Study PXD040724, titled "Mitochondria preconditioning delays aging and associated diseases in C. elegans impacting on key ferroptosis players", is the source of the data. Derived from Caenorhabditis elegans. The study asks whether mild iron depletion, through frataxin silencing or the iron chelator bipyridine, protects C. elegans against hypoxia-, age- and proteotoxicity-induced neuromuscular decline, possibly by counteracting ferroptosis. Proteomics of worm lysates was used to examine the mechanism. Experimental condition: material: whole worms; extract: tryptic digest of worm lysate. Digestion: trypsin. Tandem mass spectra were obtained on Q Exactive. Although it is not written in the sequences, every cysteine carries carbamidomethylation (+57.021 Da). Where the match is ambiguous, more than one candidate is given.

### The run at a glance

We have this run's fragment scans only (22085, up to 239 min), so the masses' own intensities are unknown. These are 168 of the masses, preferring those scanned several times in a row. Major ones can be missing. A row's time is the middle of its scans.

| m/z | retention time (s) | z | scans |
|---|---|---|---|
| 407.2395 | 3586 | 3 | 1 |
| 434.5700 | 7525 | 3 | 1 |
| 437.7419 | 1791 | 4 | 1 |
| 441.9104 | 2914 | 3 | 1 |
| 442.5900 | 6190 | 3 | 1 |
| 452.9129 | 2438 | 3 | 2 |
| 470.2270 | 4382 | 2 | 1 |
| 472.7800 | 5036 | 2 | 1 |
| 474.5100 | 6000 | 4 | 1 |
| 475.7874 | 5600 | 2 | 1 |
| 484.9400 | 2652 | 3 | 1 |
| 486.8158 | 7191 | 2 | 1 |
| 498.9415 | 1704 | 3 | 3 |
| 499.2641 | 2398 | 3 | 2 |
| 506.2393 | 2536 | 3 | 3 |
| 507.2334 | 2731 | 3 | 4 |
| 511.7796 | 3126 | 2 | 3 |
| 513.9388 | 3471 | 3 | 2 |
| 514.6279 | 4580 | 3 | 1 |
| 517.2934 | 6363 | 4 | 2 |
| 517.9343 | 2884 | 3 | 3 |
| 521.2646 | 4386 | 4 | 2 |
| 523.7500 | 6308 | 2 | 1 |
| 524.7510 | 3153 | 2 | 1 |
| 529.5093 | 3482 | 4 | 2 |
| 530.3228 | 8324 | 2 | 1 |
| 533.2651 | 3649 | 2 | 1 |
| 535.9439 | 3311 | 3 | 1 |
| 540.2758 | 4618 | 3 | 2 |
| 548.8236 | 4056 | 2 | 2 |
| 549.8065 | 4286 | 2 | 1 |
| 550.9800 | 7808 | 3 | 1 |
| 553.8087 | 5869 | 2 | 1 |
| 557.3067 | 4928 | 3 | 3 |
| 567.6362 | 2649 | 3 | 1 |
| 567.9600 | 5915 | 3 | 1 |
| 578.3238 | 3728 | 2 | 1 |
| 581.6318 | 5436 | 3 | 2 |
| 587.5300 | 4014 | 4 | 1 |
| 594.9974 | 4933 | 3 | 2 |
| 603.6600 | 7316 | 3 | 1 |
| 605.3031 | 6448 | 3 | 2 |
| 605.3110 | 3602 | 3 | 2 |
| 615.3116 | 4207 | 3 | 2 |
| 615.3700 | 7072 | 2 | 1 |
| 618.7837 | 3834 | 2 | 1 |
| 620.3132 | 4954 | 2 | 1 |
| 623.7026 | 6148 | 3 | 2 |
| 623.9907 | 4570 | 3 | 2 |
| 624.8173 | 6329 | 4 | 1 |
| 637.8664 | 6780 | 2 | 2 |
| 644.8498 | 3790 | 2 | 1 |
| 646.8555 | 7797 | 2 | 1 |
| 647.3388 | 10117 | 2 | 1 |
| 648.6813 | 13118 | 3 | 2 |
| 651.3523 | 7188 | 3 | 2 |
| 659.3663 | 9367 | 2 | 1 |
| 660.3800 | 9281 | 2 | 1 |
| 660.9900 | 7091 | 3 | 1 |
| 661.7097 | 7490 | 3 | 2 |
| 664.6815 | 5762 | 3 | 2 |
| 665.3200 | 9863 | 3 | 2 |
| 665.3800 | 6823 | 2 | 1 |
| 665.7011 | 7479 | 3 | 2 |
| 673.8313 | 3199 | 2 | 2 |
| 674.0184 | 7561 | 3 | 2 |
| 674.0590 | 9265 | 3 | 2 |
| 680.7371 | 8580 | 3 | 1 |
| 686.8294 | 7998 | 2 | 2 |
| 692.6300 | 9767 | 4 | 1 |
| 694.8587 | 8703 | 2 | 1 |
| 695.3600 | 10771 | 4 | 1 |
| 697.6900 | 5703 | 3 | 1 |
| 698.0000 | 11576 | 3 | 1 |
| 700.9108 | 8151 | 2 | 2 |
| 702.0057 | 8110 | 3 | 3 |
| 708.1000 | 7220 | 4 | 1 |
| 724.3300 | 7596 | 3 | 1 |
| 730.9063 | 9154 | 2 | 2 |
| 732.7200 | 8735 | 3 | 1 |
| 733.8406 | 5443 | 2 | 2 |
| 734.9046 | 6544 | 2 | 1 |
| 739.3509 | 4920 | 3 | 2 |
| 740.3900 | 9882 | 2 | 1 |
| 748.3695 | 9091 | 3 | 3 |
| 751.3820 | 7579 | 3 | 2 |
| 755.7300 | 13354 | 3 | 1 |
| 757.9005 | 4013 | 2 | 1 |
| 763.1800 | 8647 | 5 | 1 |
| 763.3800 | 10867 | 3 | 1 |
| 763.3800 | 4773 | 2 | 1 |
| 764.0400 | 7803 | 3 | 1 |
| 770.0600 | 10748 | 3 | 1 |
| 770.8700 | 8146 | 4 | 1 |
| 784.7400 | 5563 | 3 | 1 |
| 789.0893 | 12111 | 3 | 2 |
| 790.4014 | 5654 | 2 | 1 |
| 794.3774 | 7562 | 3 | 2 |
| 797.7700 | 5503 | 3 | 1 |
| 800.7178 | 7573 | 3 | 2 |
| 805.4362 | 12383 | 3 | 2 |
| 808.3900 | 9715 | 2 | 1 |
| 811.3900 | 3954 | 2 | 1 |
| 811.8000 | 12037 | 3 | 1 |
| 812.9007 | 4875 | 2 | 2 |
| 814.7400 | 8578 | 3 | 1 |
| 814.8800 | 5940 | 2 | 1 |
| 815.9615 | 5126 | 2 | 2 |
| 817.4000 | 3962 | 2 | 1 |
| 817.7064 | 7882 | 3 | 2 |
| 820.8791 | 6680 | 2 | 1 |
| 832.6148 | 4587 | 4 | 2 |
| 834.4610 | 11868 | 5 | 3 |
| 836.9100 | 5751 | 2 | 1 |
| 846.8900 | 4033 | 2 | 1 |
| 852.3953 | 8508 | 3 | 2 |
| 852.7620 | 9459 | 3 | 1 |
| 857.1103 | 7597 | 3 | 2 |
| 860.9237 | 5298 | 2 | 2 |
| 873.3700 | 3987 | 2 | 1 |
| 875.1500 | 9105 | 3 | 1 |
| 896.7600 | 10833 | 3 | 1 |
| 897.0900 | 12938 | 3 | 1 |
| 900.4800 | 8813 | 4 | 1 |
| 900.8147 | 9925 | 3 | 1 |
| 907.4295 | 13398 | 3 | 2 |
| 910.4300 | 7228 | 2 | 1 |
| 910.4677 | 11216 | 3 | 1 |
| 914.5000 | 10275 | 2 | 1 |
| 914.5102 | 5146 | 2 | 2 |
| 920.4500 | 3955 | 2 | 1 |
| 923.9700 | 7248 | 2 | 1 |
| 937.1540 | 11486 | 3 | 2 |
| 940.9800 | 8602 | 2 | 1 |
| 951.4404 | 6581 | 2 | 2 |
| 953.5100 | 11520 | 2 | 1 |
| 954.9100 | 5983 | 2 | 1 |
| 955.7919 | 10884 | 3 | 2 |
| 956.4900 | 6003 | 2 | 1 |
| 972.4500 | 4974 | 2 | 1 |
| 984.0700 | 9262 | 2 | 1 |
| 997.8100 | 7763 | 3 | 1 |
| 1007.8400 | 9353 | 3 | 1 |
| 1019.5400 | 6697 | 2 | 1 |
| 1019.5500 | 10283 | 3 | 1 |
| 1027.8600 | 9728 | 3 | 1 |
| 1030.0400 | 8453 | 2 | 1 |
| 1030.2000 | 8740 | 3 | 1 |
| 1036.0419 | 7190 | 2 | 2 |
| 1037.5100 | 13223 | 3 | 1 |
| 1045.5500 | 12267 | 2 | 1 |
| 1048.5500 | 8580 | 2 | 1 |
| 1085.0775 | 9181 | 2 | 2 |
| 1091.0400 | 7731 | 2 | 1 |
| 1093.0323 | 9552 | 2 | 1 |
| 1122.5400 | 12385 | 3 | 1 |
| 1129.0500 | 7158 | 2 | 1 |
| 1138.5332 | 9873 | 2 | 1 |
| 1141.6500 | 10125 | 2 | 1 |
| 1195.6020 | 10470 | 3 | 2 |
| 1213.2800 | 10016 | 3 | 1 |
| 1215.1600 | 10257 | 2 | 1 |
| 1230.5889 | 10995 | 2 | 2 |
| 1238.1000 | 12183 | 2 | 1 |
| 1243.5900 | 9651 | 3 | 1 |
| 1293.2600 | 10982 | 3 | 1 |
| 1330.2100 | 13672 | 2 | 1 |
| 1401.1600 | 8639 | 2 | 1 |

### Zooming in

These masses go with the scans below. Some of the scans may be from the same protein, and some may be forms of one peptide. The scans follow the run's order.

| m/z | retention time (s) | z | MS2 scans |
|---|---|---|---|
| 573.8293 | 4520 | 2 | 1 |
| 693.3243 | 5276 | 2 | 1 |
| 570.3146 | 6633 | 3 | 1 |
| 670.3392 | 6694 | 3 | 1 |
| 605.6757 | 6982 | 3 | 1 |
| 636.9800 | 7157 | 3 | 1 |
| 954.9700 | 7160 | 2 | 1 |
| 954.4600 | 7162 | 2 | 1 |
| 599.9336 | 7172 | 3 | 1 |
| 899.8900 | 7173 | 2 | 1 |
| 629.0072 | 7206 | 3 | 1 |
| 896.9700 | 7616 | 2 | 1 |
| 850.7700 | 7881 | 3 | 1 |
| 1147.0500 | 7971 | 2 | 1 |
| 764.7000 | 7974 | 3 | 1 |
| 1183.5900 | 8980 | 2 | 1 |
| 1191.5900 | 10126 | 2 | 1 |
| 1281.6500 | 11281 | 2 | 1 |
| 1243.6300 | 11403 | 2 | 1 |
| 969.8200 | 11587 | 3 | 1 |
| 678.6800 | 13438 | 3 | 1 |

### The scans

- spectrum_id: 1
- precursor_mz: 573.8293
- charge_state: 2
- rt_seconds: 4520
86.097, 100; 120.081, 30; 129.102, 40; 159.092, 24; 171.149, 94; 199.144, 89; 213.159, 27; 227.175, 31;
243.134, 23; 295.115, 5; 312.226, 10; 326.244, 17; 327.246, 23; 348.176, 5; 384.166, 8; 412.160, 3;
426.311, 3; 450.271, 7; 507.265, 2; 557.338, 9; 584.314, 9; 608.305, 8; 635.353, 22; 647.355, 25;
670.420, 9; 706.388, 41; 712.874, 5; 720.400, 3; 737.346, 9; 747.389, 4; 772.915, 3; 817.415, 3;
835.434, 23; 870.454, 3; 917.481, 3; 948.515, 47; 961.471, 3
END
Matched peaks: 450.271 y4 | 635.353 y6 | 706.388 y7 | 835.434 y8 | 948.515 y9 | 199.144 b2 | 312.226 b3 | 129.102 y1-H2O | 817.415 y8-H2O | 171.149 a2 | 213.159 int. VL | 243.134 int. LE | 86.097 Imm-L/I | 120.081 Imm-F
What it could be:
  VVLEAGQGFVK, probability 99%
From: Dipeptidyl peptidase 3 (dpt-1, G5ECW7)

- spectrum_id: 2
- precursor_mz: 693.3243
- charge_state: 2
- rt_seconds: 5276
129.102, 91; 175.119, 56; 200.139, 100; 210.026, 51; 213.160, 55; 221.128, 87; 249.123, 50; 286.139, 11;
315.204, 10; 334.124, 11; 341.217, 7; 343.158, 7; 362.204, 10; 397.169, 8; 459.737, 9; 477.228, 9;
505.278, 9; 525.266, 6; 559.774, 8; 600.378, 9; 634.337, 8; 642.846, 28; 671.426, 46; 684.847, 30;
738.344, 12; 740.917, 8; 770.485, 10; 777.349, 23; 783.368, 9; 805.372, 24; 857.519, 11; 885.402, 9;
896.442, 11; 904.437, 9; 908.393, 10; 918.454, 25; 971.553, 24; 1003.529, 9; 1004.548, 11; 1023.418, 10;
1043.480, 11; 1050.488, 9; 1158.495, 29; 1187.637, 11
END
Matched peaks: 362.204 y3 | 477.228 y4 | 738.344 y6 | 885.402 y7 | 1043.480 y9 | 1158.495 y10 | 343.158 b3 | 129.102 y1-H2O | 200.139 a2
What it could be:
  NLDGTFNFDTNK, probability 99%
From: Dipeptidyl peptidase 3 (dpt-1, G5ECW7)

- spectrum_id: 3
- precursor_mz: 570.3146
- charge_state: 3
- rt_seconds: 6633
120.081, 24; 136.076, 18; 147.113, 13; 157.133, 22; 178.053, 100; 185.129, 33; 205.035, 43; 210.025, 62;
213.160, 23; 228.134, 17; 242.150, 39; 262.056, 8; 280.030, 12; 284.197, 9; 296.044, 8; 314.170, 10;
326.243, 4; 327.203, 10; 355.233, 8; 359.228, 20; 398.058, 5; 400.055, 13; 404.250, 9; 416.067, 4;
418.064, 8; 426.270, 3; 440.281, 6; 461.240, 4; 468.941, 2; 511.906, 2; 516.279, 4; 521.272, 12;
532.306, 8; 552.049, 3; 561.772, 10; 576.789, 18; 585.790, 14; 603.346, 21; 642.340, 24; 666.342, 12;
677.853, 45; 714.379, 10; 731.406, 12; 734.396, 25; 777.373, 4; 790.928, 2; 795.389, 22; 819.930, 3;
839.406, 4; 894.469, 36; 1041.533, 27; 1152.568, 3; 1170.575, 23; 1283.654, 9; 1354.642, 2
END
Matched peaks: 147.113 y1 | 532.306 y4 | 603.346 y5 | 731.406 y6 | 894.469 y7 | 1041.533 y8 | 521.272 y8++ | 1170.575 y9 | 585.790 y9++ | 1283.654 y10 | 642.340 y10++ | 677.853 y11++ | 734.396 y12++ | 790.928 y13++ | 242.150 b3 | 355.233 b4 | 426.270 b5 | 714.379 y6-NH3 | 1152.568 y9-H2O | 576.789 y9-H2O++ | 157.133 int. LA-CO | 185.129 int. LA | 284.197 int. GLL | 314.170 int. ALE | 461.240 int. ALEF | 120.081 Imm-F | 136.076 Imm-Y
What it could be:
  AGLLALEFYQAEQKK, probability 99%
From: Dipeptidyl peptidase 3 (dpt-1, G5ECW7)

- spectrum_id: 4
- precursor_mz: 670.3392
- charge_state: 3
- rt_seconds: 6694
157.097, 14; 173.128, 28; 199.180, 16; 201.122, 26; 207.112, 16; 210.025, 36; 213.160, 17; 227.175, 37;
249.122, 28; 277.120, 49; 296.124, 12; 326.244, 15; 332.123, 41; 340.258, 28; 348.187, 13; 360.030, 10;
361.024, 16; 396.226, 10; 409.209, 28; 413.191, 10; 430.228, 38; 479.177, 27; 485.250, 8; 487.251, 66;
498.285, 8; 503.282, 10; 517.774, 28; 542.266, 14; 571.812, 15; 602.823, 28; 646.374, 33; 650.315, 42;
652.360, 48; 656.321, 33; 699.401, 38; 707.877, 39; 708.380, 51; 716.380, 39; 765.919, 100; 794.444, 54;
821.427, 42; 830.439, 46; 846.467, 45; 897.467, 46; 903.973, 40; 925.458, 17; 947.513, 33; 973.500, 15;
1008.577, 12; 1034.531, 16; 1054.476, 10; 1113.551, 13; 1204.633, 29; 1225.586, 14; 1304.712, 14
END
Matched peaks: 348.187 y4 | 485.250 y5 | 542.266 y6 | 897.467 y9 | 1034.531 y10 | 517.774 y10++ | 1204.633 y12 | 602.823 y12++ | 652.360 y13++ | 716.380 y14++ | 765.919 y15++ | 830.439 y16++ | 903.973 y17++ | 479.177 b4 | 707.877 y14-NH3++ | 821.427 y16-H2O++ | 332.123 b3-H2O | 157.097 int. VG | 199.180 int. LL-CO | 227.175 int. LL | 708.380 y14-NH3++ isotope
What it could be:
  DSFEVQVGLHELLGHGSGK, probability 99%
From: Dipeptidyl peptidase 3 (dpt-1, G5ECW7)

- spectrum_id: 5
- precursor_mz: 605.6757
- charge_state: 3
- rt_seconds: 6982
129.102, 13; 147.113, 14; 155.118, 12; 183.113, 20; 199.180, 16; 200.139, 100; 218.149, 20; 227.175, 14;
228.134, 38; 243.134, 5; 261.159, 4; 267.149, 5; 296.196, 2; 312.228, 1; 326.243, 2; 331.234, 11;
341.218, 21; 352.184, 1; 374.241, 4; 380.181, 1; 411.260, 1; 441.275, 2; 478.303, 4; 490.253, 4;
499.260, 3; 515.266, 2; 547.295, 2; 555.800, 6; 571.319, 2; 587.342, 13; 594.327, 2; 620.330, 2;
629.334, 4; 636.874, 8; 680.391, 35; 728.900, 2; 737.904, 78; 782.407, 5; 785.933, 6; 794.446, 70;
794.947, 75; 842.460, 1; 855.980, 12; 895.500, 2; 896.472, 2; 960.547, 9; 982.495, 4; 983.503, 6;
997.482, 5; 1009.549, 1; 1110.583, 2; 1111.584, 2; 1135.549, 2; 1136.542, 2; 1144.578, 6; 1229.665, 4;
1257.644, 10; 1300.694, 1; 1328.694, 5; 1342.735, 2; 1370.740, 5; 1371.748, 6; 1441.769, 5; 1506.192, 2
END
Matched peaks: 147.113 y1 | 218.149 y2 | 331.234 y3 | 478.303 y4 | 960.547 y9 | 587.342 y11++ | 636.874 y12++ | 680.391 y13++ | 737.904 y14++ | 794.446 y15++ | 228.134 b2 | 341.218 b3 | 129.102 y1-H2O | 728.900 y14-H2O++ | 785.933 y15-NH3++ | 200.139 a2 | 199.180 int. LI-CO | 227.175 int. LI | 261.159 int. FL | 794.947 y15++ isotope
What it could be:
  NLIDSVGRPAVNTFLAK, probability 99%
From: Dipeptidyl peptidase 3 (dpt-1, G5ECW7)

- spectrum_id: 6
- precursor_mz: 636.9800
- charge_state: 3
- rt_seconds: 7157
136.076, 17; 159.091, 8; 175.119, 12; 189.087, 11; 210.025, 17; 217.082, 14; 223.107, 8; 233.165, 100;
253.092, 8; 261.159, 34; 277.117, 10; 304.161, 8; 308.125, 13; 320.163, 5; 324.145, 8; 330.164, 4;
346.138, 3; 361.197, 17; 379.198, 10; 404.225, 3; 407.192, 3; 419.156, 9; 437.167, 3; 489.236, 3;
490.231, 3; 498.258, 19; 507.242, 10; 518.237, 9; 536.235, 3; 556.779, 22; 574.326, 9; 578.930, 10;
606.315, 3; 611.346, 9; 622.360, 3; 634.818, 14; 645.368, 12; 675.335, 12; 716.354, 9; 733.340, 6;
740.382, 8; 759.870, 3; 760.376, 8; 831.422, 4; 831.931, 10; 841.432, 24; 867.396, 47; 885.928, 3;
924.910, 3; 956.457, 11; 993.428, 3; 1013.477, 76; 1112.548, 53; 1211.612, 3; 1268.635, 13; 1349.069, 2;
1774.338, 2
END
Matched peaks: 175.119 y1 | 361.197 y2 | 498.258 y3 | 611.346 y4 | 740.382 y5 | 841.432 y6 | 956.457 y7 | 1013.477 y8 | 507.242 y8++ | 1112.548 y9 | 556.779 y9++ | 1211.612 y10 | 606.315 y10++ | 1268.635 y11 | 634.818 y11++ | 716.354 y12++ | 759.870 y13++ | 261.159 b2 | 233.165 a2 | 189.087 int. ES-CO | 217.082 int. ES | 277.117 int. FE | 308.125 int. SYG | 324.145 int. HW | 407.192 int. SYGV | 437.167 int. ESYG | 136.076 Imm-Y | 159.091 Imm-W | 760.376 y13++ isotope
What it could be:
  LFESYGVVGDTELHWR isolated at M+1, probability 99%
From: Dipeptidyl peptidase 3 (dpt-1, G5ECW7)

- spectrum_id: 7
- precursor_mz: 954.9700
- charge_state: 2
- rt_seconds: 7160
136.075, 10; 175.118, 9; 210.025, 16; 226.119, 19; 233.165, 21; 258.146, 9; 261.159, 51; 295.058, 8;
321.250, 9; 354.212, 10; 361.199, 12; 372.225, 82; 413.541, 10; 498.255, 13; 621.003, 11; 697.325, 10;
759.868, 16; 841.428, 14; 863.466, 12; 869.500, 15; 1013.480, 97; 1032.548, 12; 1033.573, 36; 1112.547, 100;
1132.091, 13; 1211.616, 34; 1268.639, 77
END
Matched peaks: 175.118 y1 | 361.199 y2 | 498.255 y3 | 841.428 y6 | 1013.480 y8 | 1112.547 y9 | 1211.616 y10 | 1268.639 y11 | 759.868 y13++ | 261.159 b2 | 697.325 b6 | 233.165 a2 | 136.075 Imm-Y
What it could be:
  LFESYGVVGDTELHWR isolated at M+1, probability 99%
From: Dipeptidyl peptidase 3 (dpt-1, G5ECW7)

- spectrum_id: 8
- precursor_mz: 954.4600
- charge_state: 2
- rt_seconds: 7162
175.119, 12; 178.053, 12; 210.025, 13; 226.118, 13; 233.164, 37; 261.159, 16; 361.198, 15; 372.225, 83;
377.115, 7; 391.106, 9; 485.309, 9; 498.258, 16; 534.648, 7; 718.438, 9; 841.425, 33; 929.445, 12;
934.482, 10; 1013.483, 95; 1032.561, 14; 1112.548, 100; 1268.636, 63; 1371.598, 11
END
Matched peaks: 175.119 y1 | 361.198 y2 | 498.258 y3 | 841.425 y6 | 1013.483 y8 | 1112.548 y9 | 1268.636 y11 | 261.159 b2 | 233.164 a2
What it could be:
  LFESYGVVGDTELHWR, probability 90%
From: Dipeptidyl peptidase 3 (dpt-1, G5ECW7)

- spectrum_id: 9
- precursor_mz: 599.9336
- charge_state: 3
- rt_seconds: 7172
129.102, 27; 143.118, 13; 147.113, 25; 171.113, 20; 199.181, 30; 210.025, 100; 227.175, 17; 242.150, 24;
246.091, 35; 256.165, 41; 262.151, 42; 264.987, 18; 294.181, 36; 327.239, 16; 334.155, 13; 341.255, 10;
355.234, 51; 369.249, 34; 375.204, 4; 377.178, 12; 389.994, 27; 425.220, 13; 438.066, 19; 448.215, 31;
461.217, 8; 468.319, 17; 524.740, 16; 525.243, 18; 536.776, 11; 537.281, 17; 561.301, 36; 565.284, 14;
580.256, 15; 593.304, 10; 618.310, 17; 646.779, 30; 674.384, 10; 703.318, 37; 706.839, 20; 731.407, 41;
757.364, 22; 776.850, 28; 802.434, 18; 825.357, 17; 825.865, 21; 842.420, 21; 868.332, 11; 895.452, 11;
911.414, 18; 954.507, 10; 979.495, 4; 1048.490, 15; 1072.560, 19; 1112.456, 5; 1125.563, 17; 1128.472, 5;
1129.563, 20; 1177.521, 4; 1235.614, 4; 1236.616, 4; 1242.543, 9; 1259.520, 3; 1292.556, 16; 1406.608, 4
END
Matched peaks: 147.113 y1 | 294.181 y2 | 425.220 y3 | 911.414 y7 | 1048.490 y8 | 524.740 y8++ | 1177.521 y9 | 1292.556 y10 | 646.779 y10++ | 703.318 y11++ | 776.850 y12++ | 246.091 b2 | 129.102 y1-H2O | 580.256 y9-H2O++ | 825.357 y13-NH3++ | 375.204 int. NFL | 525.243 y8++ isotope | 825.865 y13-NH3++ isotope
What it could be:
  MNFLDEHDEELMFK, probability 99%
From: Dipeptidyl peptidase 3 (dpt-1, G5ECW7)

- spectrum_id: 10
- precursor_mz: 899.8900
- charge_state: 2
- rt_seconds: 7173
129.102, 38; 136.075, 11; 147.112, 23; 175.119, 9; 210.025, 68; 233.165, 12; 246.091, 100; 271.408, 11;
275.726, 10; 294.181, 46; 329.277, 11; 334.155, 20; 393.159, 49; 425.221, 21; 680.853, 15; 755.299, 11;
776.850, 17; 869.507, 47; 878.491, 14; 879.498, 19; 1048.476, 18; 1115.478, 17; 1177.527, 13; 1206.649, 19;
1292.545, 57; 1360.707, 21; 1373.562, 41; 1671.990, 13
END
Matched peaks: 147.112 y1 | 294.181 y2 | 425.221 y3 | 1048.476 y8 | 1177.527 y9 | 1292.545 y10 | 776.850 y12++ | 246.091 b2 | 393.159 b3 | 1373.562 b11 | 129.102 y1-H2O
What it could be:
  MNFLDEHDEELMFK isolated at M+1, probability 99%
From: Dipeptidyl peptidase 3 (dpt-1, G5ECW7)

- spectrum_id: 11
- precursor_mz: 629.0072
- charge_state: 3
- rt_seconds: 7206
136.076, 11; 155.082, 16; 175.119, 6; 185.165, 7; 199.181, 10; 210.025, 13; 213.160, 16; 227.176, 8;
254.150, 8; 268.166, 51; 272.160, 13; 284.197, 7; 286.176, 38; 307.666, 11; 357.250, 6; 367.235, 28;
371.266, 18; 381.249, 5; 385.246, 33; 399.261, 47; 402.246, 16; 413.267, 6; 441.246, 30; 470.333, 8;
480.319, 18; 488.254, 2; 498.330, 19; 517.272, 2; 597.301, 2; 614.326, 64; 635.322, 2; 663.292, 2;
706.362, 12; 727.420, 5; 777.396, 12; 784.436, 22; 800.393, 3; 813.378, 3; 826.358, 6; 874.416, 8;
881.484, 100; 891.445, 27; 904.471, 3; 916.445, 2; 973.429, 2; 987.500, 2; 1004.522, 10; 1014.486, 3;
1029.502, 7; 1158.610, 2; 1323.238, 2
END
Matched peaks: 175.119 y1 | 402.246 y3 | 517.272 y4 | 614.326 y5 | 307.666 y5++ | 727.420 y6 | 784.436 y7 | 881.484 y8 | 441.246 y8++ | 488.254 b4 | 635.322 b5 | 706.362 b6 | 777.396 b7 | 891.445 b8 | 1004.522 b9 | 1158.610 b11 | 597.301 y5-NH3 | 874.416 b8-NH3 | 987.500 b9-NH3 | 155.082 int. PG | 268.166 int. LPG | 381.249 int. LPGL
What it could be:
  KVEMFAANLPGLPDNIR, probability 99%
From: Strictosidine synthase conserved region domain-containing protein (CELE_F57C2.5, O62265)

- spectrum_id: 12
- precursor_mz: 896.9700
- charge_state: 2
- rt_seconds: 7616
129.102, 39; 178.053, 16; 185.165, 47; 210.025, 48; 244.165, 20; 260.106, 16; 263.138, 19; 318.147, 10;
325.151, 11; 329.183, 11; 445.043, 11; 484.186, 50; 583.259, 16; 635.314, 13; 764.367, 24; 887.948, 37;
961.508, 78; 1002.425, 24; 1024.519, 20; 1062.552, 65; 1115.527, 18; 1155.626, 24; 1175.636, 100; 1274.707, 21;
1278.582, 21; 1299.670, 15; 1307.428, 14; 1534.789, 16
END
Matched peaks: 961.508 y8 | 1062.552 y9 | 1175.636 y10 | 1274.707 y11 | 260.106 b2
What it could be:
  QMSATVLTPNIVEFSR, probability 90%
From: ATP-dependent (S)-NAD(P)H-hydrate dehydratase (R107.2, P32740)

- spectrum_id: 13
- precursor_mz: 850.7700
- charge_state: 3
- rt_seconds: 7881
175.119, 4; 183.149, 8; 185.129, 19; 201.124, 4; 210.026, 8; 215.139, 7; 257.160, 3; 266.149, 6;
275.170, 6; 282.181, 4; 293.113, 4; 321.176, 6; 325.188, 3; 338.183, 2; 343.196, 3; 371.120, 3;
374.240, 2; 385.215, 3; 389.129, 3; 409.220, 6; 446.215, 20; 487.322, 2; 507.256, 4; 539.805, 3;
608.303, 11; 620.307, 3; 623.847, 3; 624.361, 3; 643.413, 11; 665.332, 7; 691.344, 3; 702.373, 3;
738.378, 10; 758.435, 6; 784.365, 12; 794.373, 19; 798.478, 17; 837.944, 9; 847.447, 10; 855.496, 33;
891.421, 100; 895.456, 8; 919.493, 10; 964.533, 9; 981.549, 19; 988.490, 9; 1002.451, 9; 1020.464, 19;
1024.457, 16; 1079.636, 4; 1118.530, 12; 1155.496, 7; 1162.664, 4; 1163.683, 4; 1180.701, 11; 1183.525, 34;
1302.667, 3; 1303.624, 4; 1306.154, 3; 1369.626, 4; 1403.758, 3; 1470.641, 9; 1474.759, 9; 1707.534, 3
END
Matched peaks: 321.176 y3 | 507.256 y4 | 608.303 y5 | 794.373 y7 | 891.421 y8 | 446.215 y8++ | 1020.464 y9 | 1183.525 y10 | 1369.626 y11 | 1470.641 y12 | 343.196 b3 | 798.478 b8 | 1079.636 b11 | 1180.701 b12 | 1002.451 y9-H2O | 325.188 b3-H2O | 1162.664 b12-H2O | 1163.683 b12-NH3 | 185.129 int. IA | 215.139 int. IT | 282.181 int. API | 293.113 int. YE
What it could be:
  VKDIITGAPIATWYEPGETWSSK isolated at M+1, probability 99%
From: Dipeptidyl peptidase 3 (dpt-1, G5ECW7)

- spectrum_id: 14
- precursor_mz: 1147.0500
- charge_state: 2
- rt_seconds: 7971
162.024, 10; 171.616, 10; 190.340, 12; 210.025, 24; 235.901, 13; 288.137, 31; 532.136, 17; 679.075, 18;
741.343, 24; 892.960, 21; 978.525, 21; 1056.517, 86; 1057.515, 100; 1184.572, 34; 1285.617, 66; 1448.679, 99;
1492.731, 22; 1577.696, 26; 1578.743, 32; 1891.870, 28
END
Matched peaks: 1056.517 y10 | 1184.572 y12 | 1285.617 y13 | 1448.679 y14 | 1577.696 y15 | 1891.870 y19 | 288.137 b3 | 1057.515 y10 isotope
What it could be:
  MGVIGGSLEYTGAPYFAASSASR isolated at M+1, probability 90%
From: ATP-dependent (S)-NAD(P)H-hydrate dehydratase (R107.2, P32740)

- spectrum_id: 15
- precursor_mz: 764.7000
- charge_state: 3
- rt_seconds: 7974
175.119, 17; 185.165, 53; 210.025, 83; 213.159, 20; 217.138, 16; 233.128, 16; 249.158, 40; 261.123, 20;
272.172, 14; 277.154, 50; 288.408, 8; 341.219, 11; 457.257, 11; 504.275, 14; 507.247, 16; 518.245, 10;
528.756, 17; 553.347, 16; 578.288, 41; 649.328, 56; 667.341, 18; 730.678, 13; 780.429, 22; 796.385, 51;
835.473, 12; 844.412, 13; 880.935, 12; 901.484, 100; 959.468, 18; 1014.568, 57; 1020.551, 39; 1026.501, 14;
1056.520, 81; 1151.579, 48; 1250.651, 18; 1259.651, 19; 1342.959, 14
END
Matched peaks: 175.119 y1 | 507.247 y5 | 578.288 y6 | 649.328 y7 | 796.385 y8 | 959.468 y9 | 1056.520 y10 | 528.756 y10++ | 844.412 b9
What it could be:
  MGVIGGSLEYTGAPYFAASSASR, probability 90%
From: ATP-dependent (S)-NAD(P)H-hydrate dehydratase (R107.2, P32740)

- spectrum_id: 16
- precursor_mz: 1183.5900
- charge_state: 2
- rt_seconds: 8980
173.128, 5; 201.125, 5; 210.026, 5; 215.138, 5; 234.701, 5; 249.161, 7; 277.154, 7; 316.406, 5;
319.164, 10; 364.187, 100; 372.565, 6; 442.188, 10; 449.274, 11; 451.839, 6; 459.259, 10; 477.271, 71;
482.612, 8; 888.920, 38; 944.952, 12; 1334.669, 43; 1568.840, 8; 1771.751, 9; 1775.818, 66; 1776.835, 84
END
Matched peaks: 1775.818 y16 | 944.952 y17++ | 201.125 b2 | 364.187 b3 | 477.271 b4 | 277.154 y2-NH3 | 459.259 b4-H2O | 173.128 a2 | 449.274 a4 | 1776.835 y16 isotope
What it could be:
  SLYIIPNETPVCQLDAADAFK isolated at M+1, probability 50%
  SLYIIPN[Deamidated]ETPVCQLDAADAFK, probability 5%
Either deamidation, or the instrument picked a heavier isotope.
From: Dipeptidyl peptidase 3 (dpt-1, G5ECW7), if the peptide is right

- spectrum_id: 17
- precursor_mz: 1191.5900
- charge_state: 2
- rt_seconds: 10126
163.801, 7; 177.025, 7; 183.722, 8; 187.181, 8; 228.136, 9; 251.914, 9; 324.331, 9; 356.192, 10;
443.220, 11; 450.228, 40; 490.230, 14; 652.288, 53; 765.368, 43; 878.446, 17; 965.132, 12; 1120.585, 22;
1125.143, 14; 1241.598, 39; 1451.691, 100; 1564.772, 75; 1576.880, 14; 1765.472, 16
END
Matched peaks: 450.228 y4 | 652.288 y6 | 765.368 y7 | 878.446 y8 | 1120.585 y10 | 1451.691 y13 | 1564.772 y14 | 490.230 b4 | 228.136 int. LN
What it could be:
  FLNDLDVISEDELIISDSSTR isolated at M+1, probability 90%
From: Strictosidine synthase conserved region domain-containing protein (CELE_F57C2.5, O62265)

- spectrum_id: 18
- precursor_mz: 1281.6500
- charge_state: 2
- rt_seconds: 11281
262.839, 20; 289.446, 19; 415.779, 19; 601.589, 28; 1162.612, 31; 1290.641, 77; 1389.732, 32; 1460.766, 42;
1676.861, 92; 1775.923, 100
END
Matched peaks: 1389.732 y12 | 1460.766 y13 | 1676.861 y15 | 1775.923 y16
What it could be:
  LASSEEGIVSEAVEFEGDVVQIVR, probability 60%
From: Dipeptidyl peptidase 3 (dpt-1, G5ECW7), if the peptide is right

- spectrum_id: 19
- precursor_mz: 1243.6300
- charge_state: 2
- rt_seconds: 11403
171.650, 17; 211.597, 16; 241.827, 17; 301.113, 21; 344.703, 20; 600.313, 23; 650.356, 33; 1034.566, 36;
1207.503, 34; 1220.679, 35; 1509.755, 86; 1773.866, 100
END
Matched peaks: 1034.566 y9 | 1220.679 y11 | 1509.755 y14 | 1773.866 y16 | 301.113 b3
What it could be:
  NGEISLVTYSSDVSGVIQSFVER, probability 60%
From: Dipeptidyl peptidase 3 (dpt-1, G5ECW7), if the peptide is right

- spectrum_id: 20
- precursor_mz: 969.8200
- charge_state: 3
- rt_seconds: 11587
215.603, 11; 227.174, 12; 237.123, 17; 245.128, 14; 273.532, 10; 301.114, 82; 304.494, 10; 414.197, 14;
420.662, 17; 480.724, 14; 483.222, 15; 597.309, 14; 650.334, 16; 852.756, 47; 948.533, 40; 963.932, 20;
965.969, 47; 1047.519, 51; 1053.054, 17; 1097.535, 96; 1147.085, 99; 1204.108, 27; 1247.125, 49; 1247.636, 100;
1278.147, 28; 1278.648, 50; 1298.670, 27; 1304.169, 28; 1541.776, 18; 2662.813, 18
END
Matched peaks: 1298.670 y10 | 1097.535 y19++ | 1247.125 y22++ | 301.114 b3 | 414.197 b4 | 483.222 b5-H2O | 1247.636 y22++ isotope
What it could be:
  NGEISLVTYSSDVSGVIQSFVERYEK isolated at M+1, probability 60%
From: Dipeptidyl peptidase 3 (dpt-1, G5ECW7), if the peptide is right

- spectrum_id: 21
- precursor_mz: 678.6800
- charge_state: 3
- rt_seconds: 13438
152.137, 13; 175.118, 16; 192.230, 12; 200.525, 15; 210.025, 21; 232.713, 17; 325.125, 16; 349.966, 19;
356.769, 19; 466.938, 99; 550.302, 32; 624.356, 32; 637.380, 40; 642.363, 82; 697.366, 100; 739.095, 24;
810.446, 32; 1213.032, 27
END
Matched peaks: 175.118 y1 | 550.302 y4 | 697.366 y5 | 810.446 y6
What it could be:
  NPNIWPLMQELFEFVR isolated at M+1, probability 45%
  N[Deamidated]PNIWPLMQELFEFVR, probability 20%
  NPN[Deamidated]IWPLMQELFEFVR, probability 15%
Either deamidation, or the instrument picked a heavier isotope.
From: ATP-dependent (S)-NAD(P)H-hydrate dehydratase (R107.2, P32740)

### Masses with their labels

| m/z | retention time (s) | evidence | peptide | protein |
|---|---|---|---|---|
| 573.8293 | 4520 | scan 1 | VVLEAGQGFVK | dpt-1 |
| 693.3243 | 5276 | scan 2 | NLDGTFNFDTNK | dpt-1 |
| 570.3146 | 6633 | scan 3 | AGLLALEFYQAEQKK | dpt-1 |
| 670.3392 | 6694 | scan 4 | DSFEVQVGLHELLGHGSGK | dpt-1 |
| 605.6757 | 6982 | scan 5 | NLIDSVGRPAVNTFLAK | dpt-1 |
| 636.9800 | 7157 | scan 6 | LFESYGVVGDTELHWR isolated at M+1 | dpt-1 |
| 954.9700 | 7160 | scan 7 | LFESYGVVGDTELHWR isolated at M+1 | dpt-1 |
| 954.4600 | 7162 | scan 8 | LFESYGVVGDTELHWR | dpt-1 |
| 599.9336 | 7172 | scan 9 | MNFLDEHDEELMFK | dpt-1 |
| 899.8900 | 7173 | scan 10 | MNFLDEHDEELMFK isolated at M+1 | dpt-1 |
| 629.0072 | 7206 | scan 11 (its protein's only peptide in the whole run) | KVEMFAANLPGLPDNIR | Strictosidine synthase conserved region domain-containing protein (O62265) (rests on one peptide) |
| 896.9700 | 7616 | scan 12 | QMSATVLTPNIVEFSR | R107.2 |
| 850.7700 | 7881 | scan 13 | VKDIITGAPIATWYEPGETWSSK isolated at M+1 | dpt-1 |
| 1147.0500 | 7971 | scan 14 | MGVIGGSLEYTGAPYFAASSASR isolated at M+1 | R107.2 |
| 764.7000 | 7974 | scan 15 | MGVIGGSLEYTGAPYFAASSASR | R107.2 |
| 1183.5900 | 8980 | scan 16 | SLYIIPNETPVCQLDAADAFK isolated at M+1 (uncertain) | dpt-1, if the peptide is right |
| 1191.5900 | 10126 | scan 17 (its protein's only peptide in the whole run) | FLNDLDVISEDELIISDSSTR isolated at M+1 | Strictosidine synthase conserved region domain-containing protein (O62265) (rests on one peptide) |
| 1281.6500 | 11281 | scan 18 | LASSEEGIVSEAVEFEGDVVQIVR (uncertain) | dpt-1, if the peptide is right |
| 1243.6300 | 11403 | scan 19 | NGEISLVTYSSDVSGVIQSFVER (uncertain) | dpt-1, if the peptide is right |
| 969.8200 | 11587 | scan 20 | NGEISLVTYSSDVSGVIQSFVERYEK isolated at M+1 (uncertain) | dpt-1, if the peptide is right |
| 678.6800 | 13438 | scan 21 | NPNIWPLMQELFEFVR isolated at M+1 (uncertain) | R107.2 |

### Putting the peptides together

- Scans 1, 2, 3, 4, 5, 6, 7, 8, 9, 10 and 13: 8 peptides of Dipeptidyl peptidase 3 (dpt-1, G5ECW7). These scans cover residues 450-463, 467-485, 490-524, 575-589, 604-614, 634-650 and 666-681 of its 745 residues. Scans 16, 18, 19 and 20 may belong here too.
- Scans 11 and 17: 2 peptides of Strictosidine synthase conserved region domain-containing protein (CELE_F57C2.5, O62265). These scans cover residues 177-197 and 267-283 of its 391 residues.
- Scans 12, 14, 15 and 21: 3 peptides of ATP-dependent (S)-NAD(P)H-hydrate dehydratase (R107.2, P32740). These scans cover residues 23-45, 100-115 and 141-156 of its 307 residues.